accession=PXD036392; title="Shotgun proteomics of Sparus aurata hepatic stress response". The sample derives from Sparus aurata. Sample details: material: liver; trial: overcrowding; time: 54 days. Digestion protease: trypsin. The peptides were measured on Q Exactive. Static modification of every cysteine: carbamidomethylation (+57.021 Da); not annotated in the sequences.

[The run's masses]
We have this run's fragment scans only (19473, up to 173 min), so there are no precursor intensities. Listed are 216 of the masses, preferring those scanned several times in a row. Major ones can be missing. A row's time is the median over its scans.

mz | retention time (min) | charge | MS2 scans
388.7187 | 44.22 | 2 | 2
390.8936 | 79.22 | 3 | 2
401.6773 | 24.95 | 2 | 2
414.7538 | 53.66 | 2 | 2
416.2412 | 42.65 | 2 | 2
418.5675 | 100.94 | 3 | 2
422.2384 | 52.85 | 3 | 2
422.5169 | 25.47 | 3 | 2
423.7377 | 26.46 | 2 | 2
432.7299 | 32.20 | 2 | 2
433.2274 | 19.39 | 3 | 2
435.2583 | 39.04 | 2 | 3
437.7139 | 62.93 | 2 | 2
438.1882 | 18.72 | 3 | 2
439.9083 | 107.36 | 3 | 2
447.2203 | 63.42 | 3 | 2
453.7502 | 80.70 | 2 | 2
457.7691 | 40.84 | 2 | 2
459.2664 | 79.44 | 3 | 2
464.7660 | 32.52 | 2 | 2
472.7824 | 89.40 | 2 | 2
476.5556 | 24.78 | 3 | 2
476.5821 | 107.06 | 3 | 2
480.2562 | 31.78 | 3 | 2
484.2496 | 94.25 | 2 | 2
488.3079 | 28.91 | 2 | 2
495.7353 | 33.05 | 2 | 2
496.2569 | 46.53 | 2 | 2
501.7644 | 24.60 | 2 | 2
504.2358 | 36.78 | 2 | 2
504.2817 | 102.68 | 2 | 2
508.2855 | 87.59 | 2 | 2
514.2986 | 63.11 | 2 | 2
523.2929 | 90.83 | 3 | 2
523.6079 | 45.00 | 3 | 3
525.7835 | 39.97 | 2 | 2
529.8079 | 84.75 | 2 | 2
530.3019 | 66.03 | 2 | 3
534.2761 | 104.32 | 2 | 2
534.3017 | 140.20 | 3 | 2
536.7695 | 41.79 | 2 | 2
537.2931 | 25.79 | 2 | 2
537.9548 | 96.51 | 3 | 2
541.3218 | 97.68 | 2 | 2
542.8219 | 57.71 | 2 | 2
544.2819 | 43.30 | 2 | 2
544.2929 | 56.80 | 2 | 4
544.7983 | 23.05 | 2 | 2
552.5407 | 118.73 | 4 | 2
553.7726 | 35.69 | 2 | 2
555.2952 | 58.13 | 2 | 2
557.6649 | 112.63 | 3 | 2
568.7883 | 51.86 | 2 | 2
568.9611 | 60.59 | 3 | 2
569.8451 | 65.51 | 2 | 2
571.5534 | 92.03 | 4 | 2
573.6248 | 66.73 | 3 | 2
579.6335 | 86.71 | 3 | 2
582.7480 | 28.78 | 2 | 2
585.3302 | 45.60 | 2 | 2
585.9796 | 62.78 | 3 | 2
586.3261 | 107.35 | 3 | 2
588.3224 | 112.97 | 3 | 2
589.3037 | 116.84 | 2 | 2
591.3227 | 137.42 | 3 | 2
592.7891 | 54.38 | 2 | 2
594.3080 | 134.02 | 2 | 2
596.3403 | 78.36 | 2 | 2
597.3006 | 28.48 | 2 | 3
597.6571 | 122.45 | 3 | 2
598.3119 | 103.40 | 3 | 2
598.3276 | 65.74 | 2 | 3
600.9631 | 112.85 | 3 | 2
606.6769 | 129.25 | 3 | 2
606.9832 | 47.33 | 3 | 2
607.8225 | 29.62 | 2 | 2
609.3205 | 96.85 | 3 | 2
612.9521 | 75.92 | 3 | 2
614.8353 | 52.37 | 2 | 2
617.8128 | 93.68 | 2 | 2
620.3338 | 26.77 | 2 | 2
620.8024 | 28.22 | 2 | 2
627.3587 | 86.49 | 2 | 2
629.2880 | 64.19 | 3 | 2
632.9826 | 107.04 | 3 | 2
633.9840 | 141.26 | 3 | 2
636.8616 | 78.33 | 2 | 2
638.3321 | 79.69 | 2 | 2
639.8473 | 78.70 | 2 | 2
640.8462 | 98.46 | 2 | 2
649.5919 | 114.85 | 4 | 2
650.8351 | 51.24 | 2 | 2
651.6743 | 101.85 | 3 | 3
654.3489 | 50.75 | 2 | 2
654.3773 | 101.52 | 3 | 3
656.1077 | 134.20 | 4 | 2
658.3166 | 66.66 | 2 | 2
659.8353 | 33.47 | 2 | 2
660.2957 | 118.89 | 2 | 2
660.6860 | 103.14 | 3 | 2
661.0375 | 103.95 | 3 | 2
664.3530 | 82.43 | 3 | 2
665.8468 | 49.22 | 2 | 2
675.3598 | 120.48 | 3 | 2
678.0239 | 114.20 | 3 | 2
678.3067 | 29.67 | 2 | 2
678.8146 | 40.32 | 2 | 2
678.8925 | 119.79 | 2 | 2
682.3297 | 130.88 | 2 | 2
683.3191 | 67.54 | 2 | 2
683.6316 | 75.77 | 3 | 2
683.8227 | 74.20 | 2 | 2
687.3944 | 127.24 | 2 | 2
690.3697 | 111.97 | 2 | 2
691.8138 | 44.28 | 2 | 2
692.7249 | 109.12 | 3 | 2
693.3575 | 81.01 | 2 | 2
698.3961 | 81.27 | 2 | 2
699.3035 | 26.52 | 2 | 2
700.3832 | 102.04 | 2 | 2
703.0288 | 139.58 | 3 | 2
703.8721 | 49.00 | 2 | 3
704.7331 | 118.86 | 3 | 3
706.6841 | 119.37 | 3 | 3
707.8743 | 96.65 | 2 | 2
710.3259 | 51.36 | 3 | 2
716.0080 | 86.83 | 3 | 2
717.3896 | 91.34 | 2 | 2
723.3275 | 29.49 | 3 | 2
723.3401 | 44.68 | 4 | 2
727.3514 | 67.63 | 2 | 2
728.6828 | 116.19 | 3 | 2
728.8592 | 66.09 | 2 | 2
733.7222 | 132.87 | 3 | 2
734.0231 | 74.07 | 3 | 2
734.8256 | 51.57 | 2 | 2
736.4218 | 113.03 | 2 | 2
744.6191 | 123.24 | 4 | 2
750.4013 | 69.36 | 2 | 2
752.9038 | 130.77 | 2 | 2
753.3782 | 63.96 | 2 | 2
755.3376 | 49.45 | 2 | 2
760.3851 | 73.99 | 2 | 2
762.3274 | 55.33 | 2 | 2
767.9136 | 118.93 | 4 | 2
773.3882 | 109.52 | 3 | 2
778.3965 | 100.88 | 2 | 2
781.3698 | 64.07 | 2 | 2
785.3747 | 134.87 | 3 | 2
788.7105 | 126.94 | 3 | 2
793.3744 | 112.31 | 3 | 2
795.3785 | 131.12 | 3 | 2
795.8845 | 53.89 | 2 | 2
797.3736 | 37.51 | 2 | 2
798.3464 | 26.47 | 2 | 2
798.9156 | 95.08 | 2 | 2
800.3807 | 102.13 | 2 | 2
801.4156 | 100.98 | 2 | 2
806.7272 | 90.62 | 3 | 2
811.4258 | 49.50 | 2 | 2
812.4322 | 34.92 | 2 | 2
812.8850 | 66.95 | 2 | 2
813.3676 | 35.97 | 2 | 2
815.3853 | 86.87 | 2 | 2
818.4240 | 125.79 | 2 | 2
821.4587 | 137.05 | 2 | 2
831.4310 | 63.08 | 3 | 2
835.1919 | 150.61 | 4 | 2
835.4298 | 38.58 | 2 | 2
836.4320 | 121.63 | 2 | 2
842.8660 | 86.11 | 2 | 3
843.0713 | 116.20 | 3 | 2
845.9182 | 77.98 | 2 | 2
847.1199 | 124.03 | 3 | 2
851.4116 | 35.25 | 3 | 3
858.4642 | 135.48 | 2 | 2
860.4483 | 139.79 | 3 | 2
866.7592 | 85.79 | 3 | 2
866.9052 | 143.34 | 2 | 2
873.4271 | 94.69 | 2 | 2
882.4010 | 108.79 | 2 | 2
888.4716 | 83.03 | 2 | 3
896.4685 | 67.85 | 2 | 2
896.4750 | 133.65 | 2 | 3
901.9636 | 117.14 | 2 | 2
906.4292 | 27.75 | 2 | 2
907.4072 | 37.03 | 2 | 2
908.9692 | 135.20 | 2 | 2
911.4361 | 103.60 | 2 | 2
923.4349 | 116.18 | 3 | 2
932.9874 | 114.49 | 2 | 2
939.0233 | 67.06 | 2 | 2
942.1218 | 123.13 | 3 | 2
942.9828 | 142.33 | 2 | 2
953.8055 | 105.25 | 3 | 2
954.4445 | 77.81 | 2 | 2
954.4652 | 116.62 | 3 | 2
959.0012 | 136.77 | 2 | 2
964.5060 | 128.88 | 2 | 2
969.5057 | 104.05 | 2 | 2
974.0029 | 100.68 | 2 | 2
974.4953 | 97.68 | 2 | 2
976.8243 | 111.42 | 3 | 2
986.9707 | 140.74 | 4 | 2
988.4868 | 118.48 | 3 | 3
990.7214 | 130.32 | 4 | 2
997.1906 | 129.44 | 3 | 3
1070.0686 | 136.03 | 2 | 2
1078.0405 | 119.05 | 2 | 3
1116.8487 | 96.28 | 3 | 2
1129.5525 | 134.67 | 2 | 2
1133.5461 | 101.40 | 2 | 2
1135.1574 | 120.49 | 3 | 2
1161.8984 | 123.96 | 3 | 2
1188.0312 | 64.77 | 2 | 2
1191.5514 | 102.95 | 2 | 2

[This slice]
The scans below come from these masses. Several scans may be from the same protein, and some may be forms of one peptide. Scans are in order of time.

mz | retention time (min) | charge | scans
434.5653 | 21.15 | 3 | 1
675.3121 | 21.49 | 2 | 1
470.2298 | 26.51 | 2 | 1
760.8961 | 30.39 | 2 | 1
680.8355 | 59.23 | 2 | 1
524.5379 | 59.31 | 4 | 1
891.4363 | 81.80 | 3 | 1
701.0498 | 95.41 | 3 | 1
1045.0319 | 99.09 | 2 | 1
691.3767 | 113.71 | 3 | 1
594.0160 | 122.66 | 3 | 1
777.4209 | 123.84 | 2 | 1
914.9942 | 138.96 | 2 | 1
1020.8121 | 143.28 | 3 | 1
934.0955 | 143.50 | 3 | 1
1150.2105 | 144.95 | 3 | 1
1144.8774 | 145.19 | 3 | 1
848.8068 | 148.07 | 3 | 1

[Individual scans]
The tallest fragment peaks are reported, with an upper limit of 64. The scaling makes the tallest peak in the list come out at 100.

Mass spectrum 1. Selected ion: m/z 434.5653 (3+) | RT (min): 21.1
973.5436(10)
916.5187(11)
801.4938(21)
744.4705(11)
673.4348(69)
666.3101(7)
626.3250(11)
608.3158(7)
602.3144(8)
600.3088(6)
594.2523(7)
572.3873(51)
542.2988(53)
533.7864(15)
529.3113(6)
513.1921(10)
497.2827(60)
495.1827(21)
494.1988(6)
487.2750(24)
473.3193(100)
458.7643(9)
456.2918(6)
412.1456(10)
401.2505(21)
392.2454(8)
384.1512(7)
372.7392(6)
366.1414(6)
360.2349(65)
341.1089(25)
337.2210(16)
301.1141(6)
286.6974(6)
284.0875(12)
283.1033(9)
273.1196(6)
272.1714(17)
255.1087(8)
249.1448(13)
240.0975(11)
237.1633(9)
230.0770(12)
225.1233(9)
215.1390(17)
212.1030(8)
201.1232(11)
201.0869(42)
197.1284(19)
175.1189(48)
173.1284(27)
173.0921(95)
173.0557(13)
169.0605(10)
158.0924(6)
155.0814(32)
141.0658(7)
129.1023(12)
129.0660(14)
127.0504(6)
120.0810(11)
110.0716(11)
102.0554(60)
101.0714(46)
Peptide: AEQGDGATVLGKR
P(correct): 99%
Protein: Dimethylglycine dehydrogenase, mitochondrial (DMGDH, A0A671VKX2)
Fragment assignments:
101.0714  Q immonium
102.0554  E immonium
129.0660  int GA
158.0924  y1-NH3
173.0557  int GD
173.0921  a2
173.1284  int TV-CO
175.1189  y1
201.0869  b2
201.1232  int TV
230.0770  int GDG
237.1633  y4(2+)
286.6974  y5(2+)
301.1141  int QGD
337.2210  y6(2+)
360.2349  y3
372.7392  y7(2+)
392.2454  y8-H2O(2+)
401.2505  y8(2+)
456.2918  y4-NH3
458.7643  y9(2+)
473.3193  y4
487.2750  y10(2+)
542.2988  y11-H2O(2+)
572.3873  y5
673.4348  y6
744.4705  y7
801.4938  y8
916.5187  y9
973.5436  y10

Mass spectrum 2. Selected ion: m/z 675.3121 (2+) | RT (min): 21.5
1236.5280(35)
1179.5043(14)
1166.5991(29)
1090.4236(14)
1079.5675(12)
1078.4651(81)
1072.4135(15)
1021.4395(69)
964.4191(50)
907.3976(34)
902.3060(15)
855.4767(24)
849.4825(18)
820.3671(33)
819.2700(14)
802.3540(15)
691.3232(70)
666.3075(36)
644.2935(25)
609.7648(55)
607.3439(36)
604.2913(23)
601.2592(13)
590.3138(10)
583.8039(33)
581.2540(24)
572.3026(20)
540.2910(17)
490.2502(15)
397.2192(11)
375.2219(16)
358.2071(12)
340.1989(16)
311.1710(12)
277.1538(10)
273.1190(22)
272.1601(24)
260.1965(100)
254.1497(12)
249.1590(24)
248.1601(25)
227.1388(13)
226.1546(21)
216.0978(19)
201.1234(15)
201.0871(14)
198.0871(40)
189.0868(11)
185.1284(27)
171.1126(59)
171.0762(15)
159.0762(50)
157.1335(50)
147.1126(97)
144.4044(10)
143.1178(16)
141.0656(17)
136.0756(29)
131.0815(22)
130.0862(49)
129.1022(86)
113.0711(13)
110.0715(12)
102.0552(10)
Peptide: IGTGGGSESNDDIK
P(correct): 99%
Protein: Family with sequence similarity 234 member A (LOC115571123, A0A671W4I4)
Fragment assignments:
102.0552  E immonium
129.1022  y1-H2O
130.0862  y1-NH3
131.0815  int GT-CO
141.0656  int GT-H2O
143.1178  a2
147.1126  y1
159.0762  int GT
171.1126  b2
198.0871  int GTG-H2O
216.0978  int GTG
254.1497  b3-H2O
260.1965  y2
272.1601  b3
273.1190  int GTGG
311.1710  b4-H2O
375.2219  y3
490.2502  y4
581.2540  y12-H2O(2+)
604.2913  y5
609.7648  y13-H2O(2+)
666.3075  precursor-H2O(2+)
691.3232  y6
802.3540  y7-H2O
820.3671  y7
907.3976  y8
964.4191  y9
1021.4395  y10
1072.4135  b12-H2O
1078.4651  y11
1090.4236  b12
1179.5043  y12
1236.5280  y13
Likely interfering peptide: ALSTENKPYVTK, charge 2, m/z 675.87; its peaks: b2 185.1284, y2 248.1601, y5 607.3439, y7 849.4825, y9 1079.5675, y10 1166.5991

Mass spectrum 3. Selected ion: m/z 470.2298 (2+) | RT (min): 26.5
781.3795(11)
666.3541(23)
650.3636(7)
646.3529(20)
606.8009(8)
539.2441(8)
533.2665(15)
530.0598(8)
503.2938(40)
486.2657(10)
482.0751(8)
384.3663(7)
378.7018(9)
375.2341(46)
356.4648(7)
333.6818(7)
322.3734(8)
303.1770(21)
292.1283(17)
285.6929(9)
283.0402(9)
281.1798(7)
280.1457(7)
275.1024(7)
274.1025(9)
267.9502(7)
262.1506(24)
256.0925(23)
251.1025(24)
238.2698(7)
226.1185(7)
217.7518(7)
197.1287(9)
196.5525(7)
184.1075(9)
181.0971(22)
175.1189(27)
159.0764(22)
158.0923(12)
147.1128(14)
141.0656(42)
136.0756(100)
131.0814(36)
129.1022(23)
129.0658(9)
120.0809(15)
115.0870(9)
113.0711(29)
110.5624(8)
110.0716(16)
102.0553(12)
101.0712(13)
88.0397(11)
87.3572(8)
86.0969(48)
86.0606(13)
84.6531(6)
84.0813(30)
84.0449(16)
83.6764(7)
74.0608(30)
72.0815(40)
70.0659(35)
Peptide: GTDYQLSR
P(correct): 99%
Protein: Tyrosine--tRNA ligase (YARS1, A0A671U9T9)
Fragment assignments:
74.0608  T immonium
84.0449  Q-NH3 immonium
86.0969  L/I immonium
88.0397  D immonium
101.0712  Q immonium
131.0814  a2
136.0756  Y immonium
141.0656  b2-H2O
158.0923  y1-NH3
159.0764  b2
175.1189  y1
256.0925  b3-H2O
262.1506  y2
274.1025  b3
292.1283  int YQ
333.6818  y5(2+)
375.2341  y3
486.2657  y4-NH3
503.2938  y4
666.3541  y5
781.3795  y6

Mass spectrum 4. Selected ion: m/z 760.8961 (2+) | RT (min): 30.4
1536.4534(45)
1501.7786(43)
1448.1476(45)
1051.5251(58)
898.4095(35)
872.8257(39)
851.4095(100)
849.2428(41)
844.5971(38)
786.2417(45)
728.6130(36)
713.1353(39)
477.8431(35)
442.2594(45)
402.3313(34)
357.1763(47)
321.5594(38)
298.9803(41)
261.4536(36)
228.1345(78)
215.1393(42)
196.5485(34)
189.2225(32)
Peptide: VQELSISTSDDAKK
P(correct): 75%
Protein: Hsp90 co-chaperone Cdc37 (CDC37, A0A671V4U5), if the peptide is right
Fragment assignments:
228.1345  b2
357.1763  b3
851.4095  y8
1051.5251  y10

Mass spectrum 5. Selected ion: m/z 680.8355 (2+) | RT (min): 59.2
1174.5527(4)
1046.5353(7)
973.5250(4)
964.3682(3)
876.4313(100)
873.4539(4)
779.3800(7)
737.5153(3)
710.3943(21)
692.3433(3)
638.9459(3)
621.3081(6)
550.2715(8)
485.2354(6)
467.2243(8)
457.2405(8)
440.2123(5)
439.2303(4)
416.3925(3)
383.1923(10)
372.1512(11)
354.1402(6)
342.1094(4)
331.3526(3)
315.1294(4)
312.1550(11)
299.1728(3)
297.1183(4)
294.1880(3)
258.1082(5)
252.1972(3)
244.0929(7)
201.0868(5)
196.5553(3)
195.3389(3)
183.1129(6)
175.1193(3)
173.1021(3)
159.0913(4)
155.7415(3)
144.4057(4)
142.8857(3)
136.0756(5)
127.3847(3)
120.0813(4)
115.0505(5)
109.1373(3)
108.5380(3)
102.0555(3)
Peptide: GGEAGLPSAAGGFGGR
P(correct): 99%
Protein: Alpha-2-macroglobulin-like (LOC115574604, A0A671UBS6)
Fragment assignments:
102.0555  E immonium
115.0505  b2
120.0813  F immonium
175.1193  y1
201.0868  int EA
244.0929  b3
258.1082  int GEA
297.1183  b4-H2O
315.1294  b4
354.1402  b5-H2O
372.1512  b5
457.2405  a6
467.2243  b6-H2O
485.2354  b6
550.2715  y6
621.3081  y7
692.3433  y8
779.3800  y9
876.4313  y10
1046.5353  y12

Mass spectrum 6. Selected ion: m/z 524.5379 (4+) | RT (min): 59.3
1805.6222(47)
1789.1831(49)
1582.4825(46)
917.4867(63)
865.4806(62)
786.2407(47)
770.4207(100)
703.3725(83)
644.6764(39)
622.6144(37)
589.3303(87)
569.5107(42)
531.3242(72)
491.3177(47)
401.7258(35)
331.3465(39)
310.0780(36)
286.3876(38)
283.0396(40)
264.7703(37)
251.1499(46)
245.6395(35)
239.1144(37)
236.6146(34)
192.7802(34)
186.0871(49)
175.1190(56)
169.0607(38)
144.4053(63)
Peptide: YVIHTVGPIAQGGVGDVERK
P(correct): 60%
Protein: Mono-ADP ribosylhydrolase 1 (MACROD1, A0A671X1P6), if the peptide is right
Fragment assignments:
401.7258  y7(2+)
531.3242  y4
703.3725  y6
770.4207  b7

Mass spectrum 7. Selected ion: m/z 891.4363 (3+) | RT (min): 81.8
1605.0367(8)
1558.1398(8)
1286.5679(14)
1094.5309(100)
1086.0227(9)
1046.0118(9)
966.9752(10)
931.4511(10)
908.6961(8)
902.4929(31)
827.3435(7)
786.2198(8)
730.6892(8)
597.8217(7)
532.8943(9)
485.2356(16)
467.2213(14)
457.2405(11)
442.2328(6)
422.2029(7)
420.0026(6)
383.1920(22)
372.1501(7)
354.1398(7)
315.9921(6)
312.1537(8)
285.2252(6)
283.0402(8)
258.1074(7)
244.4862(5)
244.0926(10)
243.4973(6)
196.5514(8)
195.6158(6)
Relative to scan 5, this peptide measures about 1311.63 Da heavier. Shared peaks include scan 5's b3, b5 and b6.
Peptide: GGEAGLPSAAGGFGGRSPEDTSPIETVR
P(correct): 90%
Protein: Alpha-2-macroglobulin-like (LOC115574604, A0A671UBS6)
Fragment assignments:
244.0926  b3
258.1074  int GEA
354.1398  b5-H2O
372.1501  b5
457.2405  a6
467.2213  b6-H2O
485.2356  b6
902.4929  y8
931.4511  y18(2+)
966.9752  y19(2+)
1046.0118  y21(2+)
1086.0227  y22-NH3(2+)
1094.5309  y22(2+)

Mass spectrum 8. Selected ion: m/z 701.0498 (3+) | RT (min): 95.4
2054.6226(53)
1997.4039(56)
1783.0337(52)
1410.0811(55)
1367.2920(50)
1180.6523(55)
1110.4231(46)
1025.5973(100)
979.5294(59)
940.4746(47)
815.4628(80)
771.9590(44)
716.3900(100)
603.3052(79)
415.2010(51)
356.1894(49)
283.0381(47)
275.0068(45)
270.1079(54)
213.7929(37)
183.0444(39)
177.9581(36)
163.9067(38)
Peptide: KYPAM[+15.9949]VIQEPLVLTEPTR
P(correct): 60%
Protein: Dimethylglycine dehydrogenase, mitochondrial (DMGDH, A0A671VKX2), if the peptide is right
Fragment assignments:
356.1894  y3-NH3
415.2010  int PAM[+15.9949]V
603.3052  y5
716.3900  y6
815.4628  y7
1025.5973  y9

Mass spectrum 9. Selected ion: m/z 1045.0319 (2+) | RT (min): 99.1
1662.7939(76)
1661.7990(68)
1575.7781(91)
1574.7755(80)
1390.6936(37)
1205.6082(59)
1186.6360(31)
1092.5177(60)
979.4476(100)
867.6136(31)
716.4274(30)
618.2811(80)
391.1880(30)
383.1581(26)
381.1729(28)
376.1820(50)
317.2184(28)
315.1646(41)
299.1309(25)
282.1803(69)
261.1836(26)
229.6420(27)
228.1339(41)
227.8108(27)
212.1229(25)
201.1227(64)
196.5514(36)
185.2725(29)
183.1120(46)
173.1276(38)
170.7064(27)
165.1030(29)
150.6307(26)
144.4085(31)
Peptide: VTVQSPSGQLIFDVNQDNK
P(correct): 99%
Protein: Alpha-2-macroglobulin-like (LOC115574604, A0A671UBS6)
Fragment assignments:
173.1276  a2
183.1120  b2-H2O
201.1227  b2
228.1339  int VQ
282.1803  b3-H2O
315.1646  int VQS
376.1820  y3
618.2811  y5
979.4476  y8
1092.5177  y9
1205.6082  y10
1390.6936  y12
1574.7755  y14
1575.7781  y14 M+1
1661.7990  y15
1662.7939  y15 M+1

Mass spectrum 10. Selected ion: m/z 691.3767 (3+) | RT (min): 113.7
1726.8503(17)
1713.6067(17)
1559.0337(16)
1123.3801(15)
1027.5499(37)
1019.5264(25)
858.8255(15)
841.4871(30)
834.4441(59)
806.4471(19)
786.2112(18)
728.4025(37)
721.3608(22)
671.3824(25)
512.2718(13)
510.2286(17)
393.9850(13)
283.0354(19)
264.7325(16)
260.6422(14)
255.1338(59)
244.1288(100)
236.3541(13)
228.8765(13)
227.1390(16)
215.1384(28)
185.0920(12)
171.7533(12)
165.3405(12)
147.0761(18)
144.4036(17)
Peptide: SRNVTYLPSGQGTLLQLPQ
P(correct): 60%
Protein: Prohibitin (PHB1, A0A671W5R5), if the peptide is right
Fragment assignments:
147.0761  y1
244.1288  y2
721.3608  b6
806.4471  a7
834.4441  b7

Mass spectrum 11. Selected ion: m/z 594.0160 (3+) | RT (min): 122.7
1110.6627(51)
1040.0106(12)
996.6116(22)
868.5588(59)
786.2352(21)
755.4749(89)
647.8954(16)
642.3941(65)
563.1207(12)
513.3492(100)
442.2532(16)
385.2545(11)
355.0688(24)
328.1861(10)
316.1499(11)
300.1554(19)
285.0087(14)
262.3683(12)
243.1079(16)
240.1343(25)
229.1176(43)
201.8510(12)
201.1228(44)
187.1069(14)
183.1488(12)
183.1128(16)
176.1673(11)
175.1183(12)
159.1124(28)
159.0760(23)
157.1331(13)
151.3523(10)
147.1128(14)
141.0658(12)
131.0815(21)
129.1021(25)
Peptide: ASVEVALNQLLEPIRK
P(correct): 99%
Protein: Tyrosine--tRNA ligase (YARS1, A0A671U9T9)
Fragment assignments:
129.1021  y1-H2O
131.0815  a2
141.0658  b2-H2O
147.1128  y1
159.0760  b2
159.1124  int SV-CO
187.1069  int SV
201.1228  int VE-CO
229.1176  int VE
240.1343  b3-H2O
243.1079  int NQ
300.1554  int EVA
316.1499  int SVE
328.1861  int VEV
513.3492  y4
642.3941  y5
647.8954  y11(2+)
755.4749  y6
868.5588  y7
996.6116  y8
1110.6627  y9

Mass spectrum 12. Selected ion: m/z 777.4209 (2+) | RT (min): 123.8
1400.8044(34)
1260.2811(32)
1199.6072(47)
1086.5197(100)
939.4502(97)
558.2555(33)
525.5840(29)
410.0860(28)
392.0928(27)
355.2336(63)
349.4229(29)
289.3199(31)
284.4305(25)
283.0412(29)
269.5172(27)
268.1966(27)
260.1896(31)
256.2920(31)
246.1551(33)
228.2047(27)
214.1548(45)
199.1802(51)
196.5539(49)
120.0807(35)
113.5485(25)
Peptide: ILQLFYSLNSEAR
P(correct): 90%
Protein: Alpha-2-macroglobulin-like (LOC115574604, A0A671UBS6)
Fragment assignments:
120.0807  F immonium
199.1802  a2
246.1551  y2
355.2336  b3
939.4502  y8
1086.5197  y9
1199.6072  y10

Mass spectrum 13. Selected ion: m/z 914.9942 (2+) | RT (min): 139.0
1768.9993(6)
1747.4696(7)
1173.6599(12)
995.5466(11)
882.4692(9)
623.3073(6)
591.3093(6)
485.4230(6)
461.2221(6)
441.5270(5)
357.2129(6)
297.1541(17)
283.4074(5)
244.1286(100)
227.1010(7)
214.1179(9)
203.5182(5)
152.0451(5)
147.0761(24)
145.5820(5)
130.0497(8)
Peptide: NVTYLPSGQGTLLQLPQ
P(correct): 90%
Protein: Prohibitin (PHB1, A0A671W5R5)
Fragment assignments:
130.0497  y1-NH3
147.0761  y1
214.1179  b2
227.1010  y2-NH3
244.1286  y2
297.1541  b3-H2O
357.2129  y3
591.3093  b5

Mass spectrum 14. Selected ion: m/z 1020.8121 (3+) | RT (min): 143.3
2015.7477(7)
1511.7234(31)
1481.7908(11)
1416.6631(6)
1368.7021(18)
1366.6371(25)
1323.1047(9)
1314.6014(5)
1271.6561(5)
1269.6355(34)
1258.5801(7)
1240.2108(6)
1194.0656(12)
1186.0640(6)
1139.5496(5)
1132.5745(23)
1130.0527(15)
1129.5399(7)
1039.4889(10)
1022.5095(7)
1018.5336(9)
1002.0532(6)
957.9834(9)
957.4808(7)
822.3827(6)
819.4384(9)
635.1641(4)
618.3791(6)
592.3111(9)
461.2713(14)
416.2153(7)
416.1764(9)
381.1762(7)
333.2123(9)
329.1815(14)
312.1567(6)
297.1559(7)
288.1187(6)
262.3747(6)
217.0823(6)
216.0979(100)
Peptide: TNISEEESEQATEMLVHNAQNLMQSVK
P(correct): 99%
Protein: Vinculin (VCL, A0A671YIS2)
Fragment assignments:
216.0979  b2
217.0823  int SE
312.1567  b3-NH3
329.1815  b3
333.2123  y3
416.1764  int SEQA
416.2153  b4
461.2713  y4
592.3111  y5
819.4384  y7
957.4808  y17(2+)
957.9834  y17(2+) M+1
1018.5336  y9
1129.5399  y20(2+)
1132.5745  y10
1194.0656  y21(2+)
1258.5801  y22(2+)
1269.6355  y11
1314.6014  y23-NH3(2+)
1323.1047  y23(2+)
1366.6371  y24(2+)
1368.7021  y12
1481.7908  y13

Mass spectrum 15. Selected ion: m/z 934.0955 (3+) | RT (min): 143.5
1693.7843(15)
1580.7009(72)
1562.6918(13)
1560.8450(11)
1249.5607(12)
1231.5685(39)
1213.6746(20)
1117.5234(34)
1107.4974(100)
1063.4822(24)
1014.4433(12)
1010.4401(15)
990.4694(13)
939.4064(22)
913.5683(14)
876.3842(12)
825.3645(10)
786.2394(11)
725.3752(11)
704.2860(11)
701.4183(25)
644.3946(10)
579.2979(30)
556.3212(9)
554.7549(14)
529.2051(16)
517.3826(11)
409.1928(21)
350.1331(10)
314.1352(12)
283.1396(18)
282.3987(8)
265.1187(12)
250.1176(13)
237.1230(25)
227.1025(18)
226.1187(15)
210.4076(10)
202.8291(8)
Peptide: [+42.0106]-TTSWSDRLQNYADLPANMDGLMMK
P(correct): 90%
Protein: 5'-nucleotidase, cytosolic IIb (nt5c2b, A0A671U8F5)
Fragment assignments:
227.1025  b2-H2O
283.1396  int PAN
314.1352  b3-H2O
350.1331  int YAD
409.1928  y3
529.2051  int PANMD
579.2979  y5
825.3645  y7
876.3842  b7
939.4064  y8
1010.4401  y9
1107.4974  y10
1117.5234  b9
1231.5685  b10
1562.6918  b13-H2O
1580.7009  b13
1693.7843  b14

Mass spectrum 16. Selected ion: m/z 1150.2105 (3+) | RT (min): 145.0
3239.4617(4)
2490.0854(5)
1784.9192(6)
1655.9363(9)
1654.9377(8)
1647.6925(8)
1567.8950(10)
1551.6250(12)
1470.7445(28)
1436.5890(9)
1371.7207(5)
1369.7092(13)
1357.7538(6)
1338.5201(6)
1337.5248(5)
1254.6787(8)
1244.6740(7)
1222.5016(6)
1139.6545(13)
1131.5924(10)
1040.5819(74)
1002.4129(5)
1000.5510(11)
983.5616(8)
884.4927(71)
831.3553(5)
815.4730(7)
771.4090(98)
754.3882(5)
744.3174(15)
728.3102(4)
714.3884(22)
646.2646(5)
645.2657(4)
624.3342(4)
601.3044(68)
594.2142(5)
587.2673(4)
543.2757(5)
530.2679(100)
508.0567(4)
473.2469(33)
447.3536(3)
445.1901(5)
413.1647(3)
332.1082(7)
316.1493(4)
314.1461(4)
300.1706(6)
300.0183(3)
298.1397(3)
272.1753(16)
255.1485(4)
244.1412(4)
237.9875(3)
Peptide: not identified

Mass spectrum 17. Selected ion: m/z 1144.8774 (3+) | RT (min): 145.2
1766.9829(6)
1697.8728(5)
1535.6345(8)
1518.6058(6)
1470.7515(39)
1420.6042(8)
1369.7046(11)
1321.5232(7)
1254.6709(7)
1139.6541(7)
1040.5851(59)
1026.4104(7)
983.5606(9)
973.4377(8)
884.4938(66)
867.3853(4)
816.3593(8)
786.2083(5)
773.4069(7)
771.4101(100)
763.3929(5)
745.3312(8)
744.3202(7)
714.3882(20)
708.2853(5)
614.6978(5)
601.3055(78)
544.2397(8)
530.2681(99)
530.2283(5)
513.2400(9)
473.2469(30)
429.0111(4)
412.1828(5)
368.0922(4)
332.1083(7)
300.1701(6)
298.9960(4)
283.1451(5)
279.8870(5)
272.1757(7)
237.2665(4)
Peptide: WIEDEAANGGYDVDISNITDDVGVLGIAGPNSR
P(correct): 99%
Protein: Dimethylglycine dehydrogenase, mitochondrial (DMGDH, A0A671VKX2)
Fragment assignments:
272.1757  a2
300.1701  b2
332.1083  int TDD
473.2469  y4
513.2400  y5-NH3
530.2681  y5
544.2397  b4
601.3055  y6
714.3882  y7
744.3202  b6
771.4101  y8
884.4938  y9
983.5606  y10
1026.4104  b10-NH3
1040.5851  y11
1139.6541  y12
1254.6709  y13
1321.5232  b12
1369.7046  y14
1420.6042  b13
1470.7515  y15
1518.6058  b14-NH3
1535.6345  b14
1697.8728  y17

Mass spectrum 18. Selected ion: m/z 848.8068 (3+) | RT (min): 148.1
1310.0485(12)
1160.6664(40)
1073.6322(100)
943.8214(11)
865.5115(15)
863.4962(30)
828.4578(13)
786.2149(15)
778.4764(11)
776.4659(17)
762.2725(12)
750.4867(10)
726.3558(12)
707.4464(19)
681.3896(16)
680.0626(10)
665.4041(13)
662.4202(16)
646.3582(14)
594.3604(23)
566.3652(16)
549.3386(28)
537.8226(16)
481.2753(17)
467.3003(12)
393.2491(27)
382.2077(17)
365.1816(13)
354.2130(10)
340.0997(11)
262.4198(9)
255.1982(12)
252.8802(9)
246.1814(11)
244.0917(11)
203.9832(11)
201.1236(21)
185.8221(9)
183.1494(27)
Peptide: LPNGLVIASLENYSPLSNIGVFVK
P(correct): 99%
Protein: Ubiquinol-cytochrome c reductase core protein 2a (LOC115576375, A0A671XZB4)
Fragment assignments:
183.1494  a2
201.1236  int SL
244.0917  int EN
246.1814  y2
354.2130  a4
365.1816  b4-NH3
382.2077  b4
393.2491  y3
481.2753  int PNGLV
549.3386  y5
566.3652  a6
594.3604  b6
662.4202  y6
707.4464  b7
750.4867  a8
776.4659  y7
778.4764  b8
863.4962  y8
865.5115  b9
1073.6322  y10
1160.6664  y11

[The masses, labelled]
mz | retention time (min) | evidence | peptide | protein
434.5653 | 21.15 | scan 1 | AEQGDGATVLGKR | DMGDH
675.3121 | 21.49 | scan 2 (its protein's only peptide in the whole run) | IGTGGGSESNDDIK | Family with sequence similarity 234 member A (A0A671W4I4) (rests on one peptide)
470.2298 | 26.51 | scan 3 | GTDYQLSR | YARS1
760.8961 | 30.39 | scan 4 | VQELSISTSDDAKK (uncertain) | CDC37, if the peptide is right
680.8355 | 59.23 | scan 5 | GGEAGLPSAAGGFGGR | Alpha-2-macroglobulin-like (A0A671UBS6)
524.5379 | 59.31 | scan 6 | YVIHTVGPIAQGGVGDVERK (uncertain) | MACROD1, if the peptide is right
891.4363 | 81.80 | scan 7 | GGEAGLPSAAGGFGGRSPEDTSPIETVR | Alpha-2-macroglobulin-like (A0A671UBS6)
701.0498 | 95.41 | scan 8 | KYPAM[+15.9949]VIQEPLVLTEPTR (uncertain) | DMGDH, if the peptide is right
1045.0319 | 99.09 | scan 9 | VTVQSPSGQLIFDVNQDNK | Alpha-2-macroglobulin-like (A0A671UBS6)
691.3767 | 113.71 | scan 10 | SRNVTYLPSGQGTLLQLPQ (uncertain) | PHB1, if the peptide is right
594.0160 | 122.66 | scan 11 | ASVEVALNQLLEPIRK | YARS1
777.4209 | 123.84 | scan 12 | ILQLFYSLNSEAR | Alpha-2-macroglobulin-like (A0A671UBS6)
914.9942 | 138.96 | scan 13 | NVTYLPSGQGTLLQLPQ | PHB1
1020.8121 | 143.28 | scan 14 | TNISEEESEQATEMLVHNAQNLMQSVK | VCL
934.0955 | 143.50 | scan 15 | [+42.0106]-TTSWSDRLQNYADLPANMDGLMMK | nt5c2b
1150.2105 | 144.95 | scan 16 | unknown | -
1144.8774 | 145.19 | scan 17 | WIEDEAANGGYDVDISNITDDVGVLGIAGPNSR | DMGDH
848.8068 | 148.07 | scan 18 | LPNGLVIASLENYSPLSNIGVFVK | Ubiquinol-cytochrome c reductase core protein 2a (A0A671XZB4)

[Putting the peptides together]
- Scans 1 and 17: 2 peptides of Dimethylglycine dehydrogenase, mitochondrial (DMGDH, A0A671VKX2). These scans cover residues 38-50 and 611-643 of its 870 residues. Scan 8 may belong here too.
- Scans 3 and 11: 2 peptides of Tyrosine--tRNA ligase (YARS1, A0A671U9T9). These scans cover residues 120-127 and 311-326 of its 533 residues.
- Scans 5, 7, 9 and 12: 4 peptides of Alpha-2-macroglobulin-like (LOC115574604, A0A671UBS6). These scans cover residues 176-188, 678-705 and 1227-1245 of its 1416 residues.